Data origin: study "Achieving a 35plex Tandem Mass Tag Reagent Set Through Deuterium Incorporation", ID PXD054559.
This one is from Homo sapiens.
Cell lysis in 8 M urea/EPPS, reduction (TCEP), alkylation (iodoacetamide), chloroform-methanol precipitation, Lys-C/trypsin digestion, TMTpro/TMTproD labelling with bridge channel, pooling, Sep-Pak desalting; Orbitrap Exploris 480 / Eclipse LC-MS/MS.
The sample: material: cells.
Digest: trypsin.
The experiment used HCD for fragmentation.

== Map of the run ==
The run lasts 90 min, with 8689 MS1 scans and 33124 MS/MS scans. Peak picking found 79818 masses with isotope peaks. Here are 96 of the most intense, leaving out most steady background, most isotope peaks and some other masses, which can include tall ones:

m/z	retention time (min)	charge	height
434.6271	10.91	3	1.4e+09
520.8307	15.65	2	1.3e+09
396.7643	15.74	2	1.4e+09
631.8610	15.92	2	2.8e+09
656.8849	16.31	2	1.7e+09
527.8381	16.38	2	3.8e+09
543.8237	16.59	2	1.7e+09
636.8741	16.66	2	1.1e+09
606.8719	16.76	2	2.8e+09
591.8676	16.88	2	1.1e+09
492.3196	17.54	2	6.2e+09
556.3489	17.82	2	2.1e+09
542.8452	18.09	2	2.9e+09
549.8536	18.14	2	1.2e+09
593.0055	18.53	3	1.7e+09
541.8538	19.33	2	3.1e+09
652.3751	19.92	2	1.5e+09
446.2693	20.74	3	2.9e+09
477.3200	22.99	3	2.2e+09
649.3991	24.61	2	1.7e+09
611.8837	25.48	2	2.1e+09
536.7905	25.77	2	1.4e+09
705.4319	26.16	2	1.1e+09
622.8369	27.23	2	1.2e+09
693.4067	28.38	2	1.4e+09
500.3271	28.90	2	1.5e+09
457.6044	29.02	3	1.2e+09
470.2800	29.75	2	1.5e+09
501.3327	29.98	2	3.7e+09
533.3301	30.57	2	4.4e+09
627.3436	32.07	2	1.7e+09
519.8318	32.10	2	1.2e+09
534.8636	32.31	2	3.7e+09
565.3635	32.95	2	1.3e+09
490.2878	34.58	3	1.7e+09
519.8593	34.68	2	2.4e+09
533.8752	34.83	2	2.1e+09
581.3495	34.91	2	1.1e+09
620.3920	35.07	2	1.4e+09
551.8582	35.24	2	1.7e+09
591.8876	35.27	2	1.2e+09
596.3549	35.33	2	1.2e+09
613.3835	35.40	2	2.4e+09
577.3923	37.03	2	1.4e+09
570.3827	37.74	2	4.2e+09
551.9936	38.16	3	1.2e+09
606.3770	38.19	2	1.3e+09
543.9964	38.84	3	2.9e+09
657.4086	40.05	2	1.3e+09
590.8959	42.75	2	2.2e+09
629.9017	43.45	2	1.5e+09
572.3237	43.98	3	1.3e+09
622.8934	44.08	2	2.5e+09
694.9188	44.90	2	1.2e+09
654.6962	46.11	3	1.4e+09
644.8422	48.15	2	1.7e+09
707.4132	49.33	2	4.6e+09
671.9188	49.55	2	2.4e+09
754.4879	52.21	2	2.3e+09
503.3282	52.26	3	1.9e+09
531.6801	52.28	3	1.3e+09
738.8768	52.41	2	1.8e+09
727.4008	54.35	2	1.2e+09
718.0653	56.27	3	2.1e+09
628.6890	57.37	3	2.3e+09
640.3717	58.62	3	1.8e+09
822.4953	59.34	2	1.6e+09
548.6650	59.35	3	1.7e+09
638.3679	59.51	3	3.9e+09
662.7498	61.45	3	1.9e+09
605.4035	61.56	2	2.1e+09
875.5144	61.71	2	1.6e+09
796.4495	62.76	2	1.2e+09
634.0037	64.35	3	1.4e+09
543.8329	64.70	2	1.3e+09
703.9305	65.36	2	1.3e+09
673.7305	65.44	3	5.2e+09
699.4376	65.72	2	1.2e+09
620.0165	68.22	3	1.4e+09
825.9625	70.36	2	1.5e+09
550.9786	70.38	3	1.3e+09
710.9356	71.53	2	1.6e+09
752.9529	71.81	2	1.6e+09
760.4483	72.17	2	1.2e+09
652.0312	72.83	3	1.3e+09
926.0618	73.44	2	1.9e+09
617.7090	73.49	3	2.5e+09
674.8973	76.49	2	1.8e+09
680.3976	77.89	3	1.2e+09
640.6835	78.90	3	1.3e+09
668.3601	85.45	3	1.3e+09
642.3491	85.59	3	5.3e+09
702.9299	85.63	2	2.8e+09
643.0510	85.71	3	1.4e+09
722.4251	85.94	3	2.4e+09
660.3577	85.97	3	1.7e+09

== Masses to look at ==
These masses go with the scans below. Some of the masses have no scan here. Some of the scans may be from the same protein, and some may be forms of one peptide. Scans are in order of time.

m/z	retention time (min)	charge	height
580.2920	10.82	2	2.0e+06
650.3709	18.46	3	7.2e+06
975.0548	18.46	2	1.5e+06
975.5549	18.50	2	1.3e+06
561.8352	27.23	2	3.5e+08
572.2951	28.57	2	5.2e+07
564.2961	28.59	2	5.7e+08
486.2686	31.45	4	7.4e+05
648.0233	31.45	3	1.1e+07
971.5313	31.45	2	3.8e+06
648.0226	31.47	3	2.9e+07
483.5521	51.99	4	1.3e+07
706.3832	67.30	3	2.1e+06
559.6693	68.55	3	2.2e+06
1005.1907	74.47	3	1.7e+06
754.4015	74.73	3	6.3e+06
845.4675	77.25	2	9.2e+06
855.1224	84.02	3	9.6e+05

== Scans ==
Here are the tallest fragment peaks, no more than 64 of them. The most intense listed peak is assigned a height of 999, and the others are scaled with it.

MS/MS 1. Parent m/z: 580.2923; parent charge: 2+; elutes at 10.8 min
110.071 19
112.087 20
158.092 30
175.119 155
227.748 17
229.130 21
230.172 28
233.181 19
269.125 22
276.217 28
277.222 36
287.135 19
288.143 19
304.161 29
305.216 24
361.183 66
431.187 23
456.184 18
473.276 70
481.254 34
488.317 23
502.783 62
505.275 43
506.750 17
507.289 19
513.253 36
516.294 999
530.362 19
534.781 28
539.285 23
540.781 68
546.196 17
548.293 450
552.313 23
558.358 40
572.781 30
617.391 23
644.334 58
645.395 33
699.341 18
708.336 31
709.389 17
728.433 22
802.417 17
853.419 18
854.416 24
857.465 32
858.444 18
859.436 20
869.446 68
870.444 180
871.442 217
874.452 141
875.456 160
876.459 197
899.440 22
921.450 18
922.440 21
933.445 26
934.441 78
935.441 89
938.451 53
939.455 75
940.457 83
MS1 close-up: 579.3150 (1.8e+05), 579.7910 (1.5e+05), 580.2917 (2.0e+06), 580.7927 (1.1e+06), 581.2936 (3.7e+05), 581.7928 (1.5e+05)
Assigned peaks:
175.12	y1 +R
304.16	y2 +E
708.34	y6
709.39	b4
158.09	y1-17
287.14	y2-17
644.33	y6-64
558.36	b3-64
548.29	precursor-64^2
112.09	imm. R-17
305.22	tag ion
Sequence: [TMTpro]-M[Oxidation]GLSM[Oxidation]ER, 90%
From: Heterogeneous nuclear ribonucleoprotein M (HNRNPM, P52272)

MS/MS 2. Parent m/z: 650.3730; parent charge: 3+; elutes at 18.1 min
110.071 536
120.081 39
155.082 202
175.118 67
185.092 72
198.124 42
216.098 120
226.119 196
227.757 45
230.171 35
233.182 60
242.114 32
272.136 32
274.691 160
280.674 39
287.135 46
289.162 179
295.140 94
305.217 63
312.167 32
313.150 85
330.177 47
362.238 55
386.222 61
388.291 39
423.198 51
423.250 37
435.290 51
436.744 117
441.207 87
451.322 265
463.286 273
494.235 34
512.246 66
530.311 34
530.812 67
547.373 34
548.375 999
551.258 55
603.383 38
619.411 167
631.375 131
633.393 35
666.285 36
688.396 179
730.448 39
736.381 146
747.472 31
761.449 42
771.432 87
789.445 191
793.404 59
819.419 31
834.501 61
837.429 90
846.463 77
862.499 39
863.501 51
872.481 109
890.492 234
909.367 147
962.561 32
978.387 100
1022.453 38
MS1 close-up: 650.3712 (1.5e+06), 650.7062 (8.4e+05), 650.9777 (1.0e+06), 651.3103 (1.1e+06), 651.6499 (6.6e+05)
Assigned peaks:
451.32	y1 +K[TMTpro]
548.38	y2 +P
274.69	y2^2
619.41	y3 +A
747.47	y4 +Q
834.50	y5 +S
962.56	y7 +GA
530.31	y8^2 +P
362.24	b1 +[TMTpro]-G
463.29	b2 +T
631.38	b4 +PA
688.40	b5 +G
789.45	b6 +T
890.49	b7 +T
730.45	y4-17
771.43	b6-18
872.48	b7-18
435.29	a2
603.38	a4
761.45	a6
862.50	a7
155.08	int PG
216.10	int SQ
226.12	int PAG
287.14	int ASQ
313.15	int PGAS
441.21	int PGASQ
512.25	int PGASQA
305.22	tag ion
Sequence: [TMTpro]-GTPAGTTPGASQAPK[TMTpro], 99%
From: Mitotic interactor and substrate of PLK1 (MISP, Q8IVT2)

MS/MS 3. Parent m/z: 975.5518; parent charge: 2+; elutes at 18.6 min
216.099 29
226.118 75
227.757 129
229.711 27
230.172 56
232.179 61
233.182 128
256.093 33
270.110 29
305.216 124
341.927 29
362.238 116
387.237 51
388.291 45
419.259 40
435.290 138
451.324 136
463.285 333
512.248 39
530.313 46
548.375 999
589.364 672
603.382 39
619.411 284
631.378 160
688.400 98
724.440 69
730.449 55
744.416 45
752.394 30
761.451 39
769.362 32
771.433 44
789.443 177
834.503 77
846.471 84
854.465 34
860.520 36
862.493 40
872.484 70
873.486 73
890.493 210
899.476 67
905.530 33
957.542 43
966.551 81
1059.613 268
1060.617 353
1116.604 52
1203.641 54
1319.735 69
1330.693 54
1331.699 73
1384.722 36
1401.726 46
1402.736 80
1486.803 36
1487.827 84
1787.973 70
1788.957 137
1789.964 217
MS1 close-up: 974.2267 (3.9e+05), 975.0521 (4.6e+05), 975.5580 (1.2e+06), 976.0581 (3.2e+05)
Assigned peaks:
451.32	y1 +K[TMTpro]
548.38	y2 +P
619.41	y3 +A
834.50	y5 +SQ
905.53	y6 +A
1059.61	y8 +PG
530.31	y8^2
1486.80	y13
362.24	b1 +[TMTpro]-G
463.29	b2 +T
631.38	b4 +PA
688.40	b5 +G
789.44	b6 +T
890.49	b7 +T
1330.69	b12
1401.73	b13 +A
730.45	y4-17
771.43	b6-18
872.48	b7-18
1384.72	b13-17
435.29	a2
603.38	a4
761.45	a6
862.49	a7
966.55	precursor-17^2
216.10	int SQ
226.12	int PAG
512.25	int PGASQA
305.22	tag ion
873.49	b7-18+i
1060.62	y8+i
1331.70	b12+i
1402.74	b13+i
Sequence: [TMTpro]-GTPAGTTPGASQAPK[TMTpro] via the M+1 peak, 99%
From: Mitotic interactor and substrate of PLK1 (MISP, Q8IVT2)

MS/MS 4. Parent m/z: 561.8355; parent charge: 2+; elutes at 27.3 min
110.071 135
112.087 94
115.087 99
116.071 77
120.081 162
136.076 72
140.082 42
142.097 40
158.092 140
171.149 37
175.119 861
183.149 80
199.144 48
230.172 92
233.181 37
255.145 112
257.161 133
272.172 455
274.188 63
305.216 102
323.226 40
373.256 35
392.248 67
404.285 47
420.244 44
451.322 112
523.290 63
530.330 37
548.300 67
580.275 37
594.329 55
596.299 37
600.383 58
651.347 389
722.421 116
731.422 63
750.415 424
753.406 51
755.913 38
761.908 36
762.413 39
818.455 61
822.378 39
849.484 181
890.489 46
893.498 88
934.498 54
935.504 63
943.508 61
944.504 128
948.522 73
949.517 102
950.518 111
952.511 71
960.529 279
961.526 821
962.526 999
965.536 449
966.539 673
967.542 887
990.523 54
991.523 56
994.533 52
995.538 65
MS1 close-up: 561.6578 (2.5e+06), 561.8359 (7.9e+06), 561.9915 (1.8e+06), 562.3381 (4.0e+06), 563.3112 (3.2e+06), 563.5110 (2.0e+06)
Assigned peaks:
175.12	y1 +R
274.19	y2 +V
373.26	y3 +V
600.38	y6 +AGV
731.42	y7 +M
392.25	b1 +[TMTpro]-S
523.29	b2 +M
594.33	b3 +A
651.35	b4 +G
750.42	b5 +V
849.48	b6 +V
158.09	y1-17
257.16	y2-17
722.42	a5
112.09	imm. R-17
305.22	tag ion
Sequence: [TMTpro]-SMAGVVVR, 99%
From: Heterogeneous nuclear ribonucleoprotein M (HNRNPM, P52272)

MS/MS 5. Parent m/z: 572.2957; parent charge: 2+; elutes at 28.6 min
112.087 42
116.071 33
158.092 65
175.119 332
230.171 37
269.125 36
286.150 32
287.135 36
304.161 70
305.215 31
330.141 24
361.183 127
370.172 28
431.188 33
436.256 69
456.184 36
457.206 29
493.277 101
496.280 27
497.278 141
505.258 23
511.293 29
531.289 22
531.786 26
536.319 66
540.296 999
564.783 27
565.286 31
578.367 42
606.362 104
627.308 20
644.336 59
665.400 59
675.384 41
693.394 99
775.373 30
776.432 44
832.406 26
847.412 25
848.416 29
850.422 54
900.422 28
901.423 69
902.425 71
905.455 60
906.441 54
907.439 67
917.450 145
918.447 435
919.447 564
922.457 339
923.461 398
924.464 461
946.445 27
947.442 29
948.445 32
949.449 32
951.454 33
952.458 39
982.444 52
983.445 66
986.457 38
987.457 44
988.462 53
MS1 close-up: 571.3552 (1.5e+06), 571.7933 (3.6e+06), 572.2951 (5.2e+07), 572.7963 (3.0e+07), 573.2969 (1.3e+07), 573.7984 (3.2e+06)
Compared with scan 1, the neutral mass is about 15.99 Da lighter. The peaks in common include that scan's y1 and y2. Moved by the same mass: scan 1's b4 to 693.39.
Assigned peaks:
175.12	y1 +R
304.16	y2 +E
436.26	b1 +[TMTpro]-M
493.28	b2 +G
606.36	b3 +L
693.39	b4 +S
158.09	y1-17
286.15	y2-18
287.14	y2-17
644.34	y6-64
675.38	b4-18
776.43	b5-64
951.45	b6-18
578.37	a3
665.40	a4
540.30	precursor-64^2
112.09	imm. R-17
305.22	tag ion
952.46	b6-18+i
Sequence: [TMTpro]-MGLSM[Oxidation]ER, 99%
From: Heterogeneous nuclear ribonucleoprotein M (HNRNPM, P52272)

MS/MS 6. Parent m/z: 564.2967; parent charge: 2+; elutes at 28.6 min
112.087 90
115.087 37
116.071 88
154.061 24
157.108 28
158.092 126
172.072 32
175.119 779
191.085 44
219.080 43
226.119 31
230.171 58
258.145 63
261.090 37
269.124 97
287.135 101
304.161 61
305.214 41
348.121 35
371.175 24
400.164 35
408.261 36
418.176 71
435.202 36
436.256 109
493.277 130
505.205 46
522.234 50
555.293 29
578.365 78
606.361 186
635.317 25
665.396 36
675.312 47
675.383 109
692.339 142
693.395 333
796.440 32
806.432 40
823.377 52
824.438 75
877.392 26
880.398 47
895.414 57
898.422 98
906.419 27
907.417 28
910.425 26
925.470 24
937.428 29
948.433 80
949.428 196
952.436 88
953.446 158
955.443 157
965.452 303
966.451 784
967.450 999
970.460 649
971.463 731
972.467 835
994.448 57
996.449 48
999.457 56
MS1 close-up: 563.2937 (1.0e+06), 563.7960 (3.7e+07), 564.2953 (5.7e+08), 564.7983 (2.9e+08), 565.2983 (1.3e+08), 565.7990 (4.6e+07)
Compared with scan 5, the neutral mass is about 16.00 Da lighter. Shared peaks include that scan's b1, b2, b3, b4, y1 and y2.
Assigned peaks:
175.12	y1 +R
304.16	y2 +E
435.20	y3 +M
522.23	y4 +S
635.32	y5 +L
692.34	y6 +G
436.26	b1 +[TMTpro]-M
493.28	b2 +G
606.36	b3 +L
693.40	b4 +S
824.44	b5 +M
157.11	y1-18
158.09	y1-17
287.14	y2-17
418.18	y3-17
505.21	y4-17
675.31	y6-17
675.38	b4-18
408.26	a1
578.37	a3
665.40	a4
796.44	a5
555.29	precursor-18^2
258.15	int GLS
348.12	int SME
112.09	imm. R-17
305.21	tag ion
Sequence: [TMTpro]-MGLSMER, 99%
From: Heterogeneous nuclear ribonucleoprotein M (HNRNPM, P52272)

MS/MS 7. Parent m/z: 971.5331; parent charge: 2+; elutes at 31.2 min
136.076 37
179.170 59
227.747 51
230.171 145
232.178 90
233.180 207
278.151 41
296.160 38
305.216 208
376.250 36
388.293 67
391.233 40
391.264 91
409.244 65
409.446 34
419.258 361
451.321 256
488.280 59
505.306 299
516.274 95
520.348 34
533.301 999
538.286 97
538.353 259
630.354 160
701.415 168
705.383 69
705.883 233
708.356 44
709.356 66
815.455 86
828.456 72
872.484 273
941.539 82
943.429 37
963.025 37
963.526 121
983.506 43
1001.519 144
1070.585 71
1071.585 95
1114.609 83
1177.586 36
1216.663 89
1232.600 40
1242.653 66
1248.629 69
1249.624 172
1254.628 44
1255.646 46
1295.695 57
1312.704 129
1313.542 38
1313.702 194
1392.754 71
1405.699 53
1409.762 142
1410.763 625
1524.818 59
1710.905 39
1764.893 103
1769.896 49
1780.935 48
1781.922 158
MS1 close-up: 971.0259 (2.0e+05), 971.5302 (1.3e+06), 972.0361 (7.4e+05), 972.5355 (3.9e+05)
Assigned peaks:
451.32	y1 +K[TMTpro]
538.35	y2 +S
701.42	y3 +Y
815.46	y4 +N
872.48	y5 +G
1001.52	y6 +E
1114.61	y7 +L
1312.70	y9 +PT
1409.76	y10 +P
705.38	y10^2
419.26	b1 +[TMTpro]-N
533.30	b2 +N
630.35	b3 +P
828.46	b5 +PT
941.54	b6 +L
1070.59	b7 +E
983.51	y6-18
516.27	b2-17
391.26	a1
505.31	a2
963.03	precursor-17^2
278.15	int PPT-18
296.16	int PPT
409.24	int PPTL
538.29	int PPTLE
136.08	imm. Y
305.22	tag ion
1071.59	b7+i
1313.70	y9+i
Sequence: [TMTpro]-NNPPTLEGNYSK[TMTpro], 99%
From: Serine/threonine-protein kinase 24 (STK24, Q9Y6E0)

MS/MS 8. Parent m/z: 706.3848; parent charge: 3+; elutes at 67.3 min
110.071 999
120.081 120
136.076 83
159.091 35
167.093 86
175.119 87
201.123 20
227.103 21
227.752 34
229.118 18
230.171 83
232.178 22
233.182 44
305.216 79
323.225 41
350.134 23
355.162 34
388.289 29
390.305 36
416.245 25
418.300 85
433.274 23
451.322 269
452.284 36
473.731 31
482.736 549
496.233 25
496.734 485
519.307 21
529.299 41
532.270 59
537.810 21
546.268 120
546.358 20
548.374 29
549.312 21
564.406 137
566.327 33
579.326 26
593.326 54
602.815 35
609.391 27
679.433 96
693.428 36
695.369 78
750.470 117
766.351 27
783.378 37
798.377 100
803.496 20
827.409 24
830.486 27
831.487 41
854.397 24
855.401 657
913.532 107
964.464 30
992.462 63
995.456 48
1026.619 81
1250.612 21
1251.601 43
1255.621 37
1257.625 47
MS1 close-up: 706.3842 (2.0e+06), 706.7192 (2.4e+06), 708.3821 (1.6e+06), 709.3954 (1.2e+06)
Assigned peaks:
451.32	y1 +K[TMTpro]
564.41	y2 +I
679.43	y3 +D
750.47	y4 +A
913.53	y5 +Y
1026.62	y6 +L
452.28	b1 +[TMTpro]-F
566.33	b2 +N
695.37	b3 +E
798.38	b4 +C
855.40	b5 +G
992.46	b6 +H
496.73	b6^2
546.27	b7^2 +V
602.82	b8^2 +L
827.41	a5
964.46	a6
201.12	int DI-28
229.12	int DI
350.13	int YAD
110.07	imm. H
120.08	imm. F
136.08	imm. Y
305.22	tag ion
Sequence: [TMTpro]-FNECGHVLYADIK[TMTpro], 99%
From: Heterogeneous nuclear ribonucleoprotein M (HNRNPM, P52272)

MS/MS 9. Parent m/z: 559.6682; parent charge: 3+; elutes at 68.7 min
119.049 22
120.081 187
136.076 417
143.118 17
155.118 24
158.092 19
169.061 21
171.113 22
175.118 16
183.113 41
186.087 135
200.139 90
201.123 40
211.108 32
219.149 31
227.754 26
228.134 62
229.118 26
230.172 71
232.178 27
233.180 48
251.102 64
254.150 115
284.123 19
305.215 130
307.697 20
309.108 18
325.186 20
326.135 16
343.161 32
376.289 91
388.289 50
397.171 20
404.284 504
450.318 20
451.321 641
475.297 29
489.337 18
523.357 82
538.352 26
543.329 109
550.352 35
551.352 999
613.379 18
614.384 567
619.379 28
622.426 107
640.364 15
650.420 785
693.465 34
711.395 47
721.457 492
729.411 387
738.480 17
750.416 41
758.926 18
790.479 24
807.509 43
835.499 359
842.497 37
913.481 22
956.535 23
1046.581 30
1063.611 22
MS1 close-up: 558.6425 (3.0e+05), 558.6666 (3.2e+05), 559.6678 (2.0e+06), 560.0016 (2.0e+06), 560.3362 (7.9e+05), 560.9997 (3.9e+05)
Assigned peaks:
451.32	y1 +K[TMTpro]
614.38	y2 +Y
307.70	y2^2
729.41	y3 +D
842.50	y4 +L
956.54	y5 +N
404.28	b1 +[TMTpro]-V
551.35	b2 +F
650.42	b3 +V
721.46	b4 +A
835.50	b5 +N
1063.61	b7 +LD
711.40	y3-18
1046.58	b7-17
376.29	a1
523.36	a2
622.43	a3
693.47	a4
807.51	a5
143.12	int VA-28
158.09	int AN-28
171.11	int VA
186.09	int AN
200.14	int NL-28
201.12	int LD-28
228.13	int NL
229.12	int LD
343.16	int NLD
120.08	imm. F
136.08	imm. Y
305.22	tag ion
Sequence: [TMTpro]-VFVANLDYK[TMTpro], 99%
From: Heterogeneous nuclear ribonucleoprotein M (HNRNPM, P52272)

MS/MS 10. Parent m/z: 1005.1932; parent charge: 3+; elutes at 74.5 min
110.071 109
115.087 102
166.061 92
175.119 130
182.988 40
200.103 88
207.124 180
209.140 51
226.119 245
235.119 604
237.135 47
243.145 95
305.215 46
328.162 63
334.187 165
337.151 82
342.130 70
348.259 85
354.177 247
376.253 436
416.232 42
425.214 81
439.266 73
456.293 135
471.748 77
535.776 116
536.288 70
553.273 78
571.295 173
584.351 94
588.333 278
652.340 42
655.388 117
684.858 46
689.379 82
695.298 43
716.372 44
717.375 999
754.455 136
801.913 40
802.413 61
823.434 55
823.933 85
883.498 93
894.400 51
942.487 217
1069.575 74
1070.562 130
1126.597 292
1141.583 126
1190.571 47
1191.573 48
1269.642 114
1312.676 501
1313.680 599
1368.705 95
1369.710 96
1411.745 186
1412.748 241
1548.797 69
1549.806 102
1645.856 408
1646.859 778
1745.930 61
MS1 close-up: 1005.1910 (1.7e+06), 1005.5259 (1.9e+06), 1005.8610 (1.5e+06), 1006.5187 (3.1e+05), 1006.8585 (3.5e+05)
Assigned peaks:
175.12	y1 +R
456.29	y4 +PAL
584.35	y6 +GA
655.39	y7 +A
754.46	y8 +V
883.50	y9 +E
1069.58	y10 +W
1126.60	y11 +G
1312.68	y12 +W
1411.75	y13 +V
1548.80	y14 +H
1645.86	y15 +P
823.43	y15^2
376.25	b1 +[TMTpro]-A
588.33	b3 +PD
717.38	b4 +E
942.49	b6 +PQ
1141.58	b8 +QA
1269.64	b9 +Q
1368.71	b10 +V
801.91	b12^2 +PH
439.27	y4-17
348.26	a1
689.38	a4
200.10	int QA
207.12	int PH-28
209.14	int HV-28
226.12	int PQ
235.12	int PH
237.14	int HV
328.16	int QQA
334.19	int VPH
342.13	int PDE
354.18	int PQQ
425.21	int PQQA
553.27	int PQQAQ
652.34	int PQQAQV
695.30	int PDEPQQ
110.07	imm. H
305.22	tag ion
802.41	b12^2+i
823.93	y15^2+i
1313.68	y12+i
1369.71	b10+i
1412.75	y13+i
1549.81	y14+i
1646.86	y15+i
Sequence: [TMTpro]-APDEPQQAQVPHVWGWEVAGAPALR, 99%
From: Mitotic interactor and substrate of PLK1 (MISP, Q8IVT2)

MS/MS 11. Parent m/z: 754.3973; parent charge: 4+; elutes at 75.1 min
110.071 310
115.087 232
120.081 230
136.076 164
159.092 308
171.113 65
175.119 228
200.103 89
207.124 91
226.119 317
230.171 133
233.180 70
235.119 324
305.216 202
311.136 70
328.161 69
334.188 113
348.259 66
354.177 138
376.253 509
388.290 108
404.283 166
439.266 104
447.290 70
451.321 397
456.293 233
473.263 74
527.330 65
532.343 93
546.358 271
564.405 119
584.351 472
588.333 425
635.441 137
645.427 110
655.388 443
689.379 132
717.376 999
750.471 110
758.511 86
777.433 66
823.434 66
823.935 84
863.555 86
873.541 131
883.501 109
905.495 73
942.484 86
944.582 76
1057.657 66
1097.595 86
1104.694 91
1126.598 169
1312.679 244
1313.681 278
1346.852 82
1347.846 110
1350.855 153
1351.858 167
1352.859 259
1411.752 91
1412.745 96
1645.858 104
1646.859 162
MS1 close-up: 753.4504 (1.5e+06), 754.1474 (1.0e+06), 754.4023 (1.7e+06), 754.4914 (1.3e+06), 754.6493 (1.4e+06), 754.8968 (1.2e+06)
Assigned peaks:
175.12	y1 +R
456.29	y4 +PAL
527.33	y5 +A
584.35	y6 +G
655.39	y7 +A
883.50	y9 +EV
1126.60	y11 +GW
1312.68	y12 +W
1411.75	y13 +V
1645.86	y15 +PH
823.43	y15^2
376.25	b1 +[TMTpro]-A
588.33	b3 +PD
717.38	b4 +E
942.48	b6 +PQ
439.27	y4-17
348.26	a1
689.38	a4
171.11	int VA
200.10	int QA
207.12	int PH-28
226.12	int PQ
235.12	int PH
328.16	int QQA
334.19	int VPH
354.18	int PQQ
110.07	imm. H
159.09	imm. W
305.22	tag ion
823.94	y15^2+i
1313.68	y12+i
1412.75	y13+i
1646.86	y15+i
Sequence: [TMTpro]-APDEPQQAQVPHVWGWEVAGAPALR via the M+1 peak, 98%
From: Mitotic interactor and substrate of PLK1 (MISP, Q8IVT2)

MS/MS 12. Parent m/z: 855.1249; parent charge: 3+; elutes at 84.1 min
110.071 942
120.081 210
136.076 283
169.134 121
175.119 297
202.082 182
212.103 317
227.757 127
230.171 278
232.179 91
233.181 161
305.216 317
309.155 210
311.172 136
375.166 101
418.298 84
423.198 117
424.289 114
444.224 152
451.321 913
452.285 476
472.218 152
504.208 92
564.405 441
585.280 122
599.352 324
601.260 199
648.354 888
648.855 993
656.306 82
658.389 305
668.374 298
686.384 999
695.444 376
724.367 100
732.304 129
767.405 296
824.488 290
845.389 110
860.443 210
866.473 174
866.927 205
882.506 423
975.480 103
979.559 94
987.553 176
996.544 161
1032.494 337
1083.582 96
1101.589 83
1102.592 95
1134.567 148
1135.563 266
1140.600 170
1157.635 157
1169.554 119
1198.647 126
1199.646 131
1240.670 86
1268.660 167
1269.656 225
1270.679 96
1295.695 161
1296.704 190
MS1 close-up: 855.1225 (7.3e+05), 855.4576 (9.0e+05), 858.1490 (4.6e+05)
Assigned peaks:
451.32	y1 +K[TMTpro]
564.41	y2 +L
695.44	y3 +M
824.49	y4 +E
987.55	y5 +Y
1101.59	y6 +N
1198.65	y7 +P
1295.70	y8 +P
648.35	y8^2
452.29	b1 +[TMTpro]-F
599.35	b2 +F
686.38	b3 +S
882.51	b5 +PV
996.54	b6 +N
1083.58	b7 +S
1140.60	b8 +G
1268.66	b9 +Q
668.37	b3-18
424.29	a1
658.39	a3
1240.67	a9
202.08	int NS
212.10	int PN
309.16	int PPN
311.17	int PVN
375.17	int PNY
472.22	int PPNY
504.21	int PNYE
601.26	int PPNYE
732.30	int PPNYEM
120.08	imm. F
136.08	imm. Y
305.22	tag ion
648.86	y8^2+i
1102.59	y6+i
1199.65	y7+i
1269.66	b9+i
1296.70	y8+i
Sequence: [TMTpro]-FFSPVNSGQPPNYEMLK[TMTpro], 99%
From: Interferon-induced transmembrane protein 3 (IFITM3, Q01628) (or a close relative)

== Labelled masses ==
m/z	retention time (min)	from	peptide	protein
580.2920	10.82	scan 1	[TMTpro]-M[Oxidation]GLSM[Oxidation]ER	HNRNPM
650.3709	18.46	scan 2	[TMTpro]-GTPAGTTPGASQAPK[TMTpro]	MISP
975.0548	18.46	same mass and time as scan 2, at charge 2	[TMTpro]-GTPAGTTPGASQAPK[TMTpro]	MISP
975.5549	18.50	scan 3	[TMTpro]-GTPAGTTPGASQAPK[TMTpro] via the M+1 peak	MISP
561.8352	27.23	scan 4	[TMTpro]-SMAGVVVR	HNRNPM
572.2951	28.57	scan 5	[TMTpro]-MGLSM[Oxidation]ER	HNRNPM
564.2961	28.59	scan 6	[TMTpro]-MGLSMER	HNRNPM
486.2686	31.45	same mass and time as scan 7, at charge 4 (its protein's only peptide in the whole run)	[TMTpro]-NNPPTLEGNYSK[TMTpro]	STK24 (rests on one peptide)
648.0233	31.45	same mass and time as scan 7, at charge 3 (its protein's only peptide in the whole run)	[TMTpro]-NNPPTLEGNYSK[TMTpro]	STK24 (rests on one peptide)
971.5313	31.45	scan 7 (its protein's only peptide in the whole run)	[TMTpro]-NNPPTLEGNYSK[TMTpro]	STK24 (rests on one peptide)
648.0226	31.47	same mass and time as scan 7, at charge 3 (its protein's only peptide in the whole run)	[TMTpro]-NNPPTLEGNYSK[TMTpro]	STK24 (rests on one peptide)
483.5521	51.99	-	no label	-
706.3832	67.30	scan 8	[TMTpro]-FNECGHVLYADIK[TMTpro]	HNRNPM
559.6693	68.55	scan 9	[TMTpro]-VFVANLDYK[TMTpro]	HNRNPM
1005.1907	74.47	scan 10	[TMTpro]-APDEPQQAQVPHVWGWEVAGAPALR	MISP
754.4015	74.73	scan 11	[TMTpro]-APDEPQQAQVPHVWGWEVAGAPALR via the M+1 peak	MISP
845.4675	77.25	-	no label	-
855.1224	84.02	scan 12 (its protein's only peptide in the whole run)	[TMTpro]-FFSPVNSGQPPNYEMLK[TMTpro]	IFITM3 (or a close relative) (rests on one peptide)

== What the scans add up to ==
- Scans 1, 4, 5, 6, 8 and 9: 4 peptides of Heterogeneous nuclear ribonucleoprotein M (HNRNPM, P52272). These scans cover residues 206-214, 225-232, 525-531 and 673-685 of its 730 residues.
- Scans 2, 3, 10 and 11: 2 peptides of Mitotic interactor and substrate of PLK1 (MISP, Q8IVT2). These scans cover residues 218-232 and 513-537 of its 679 residues.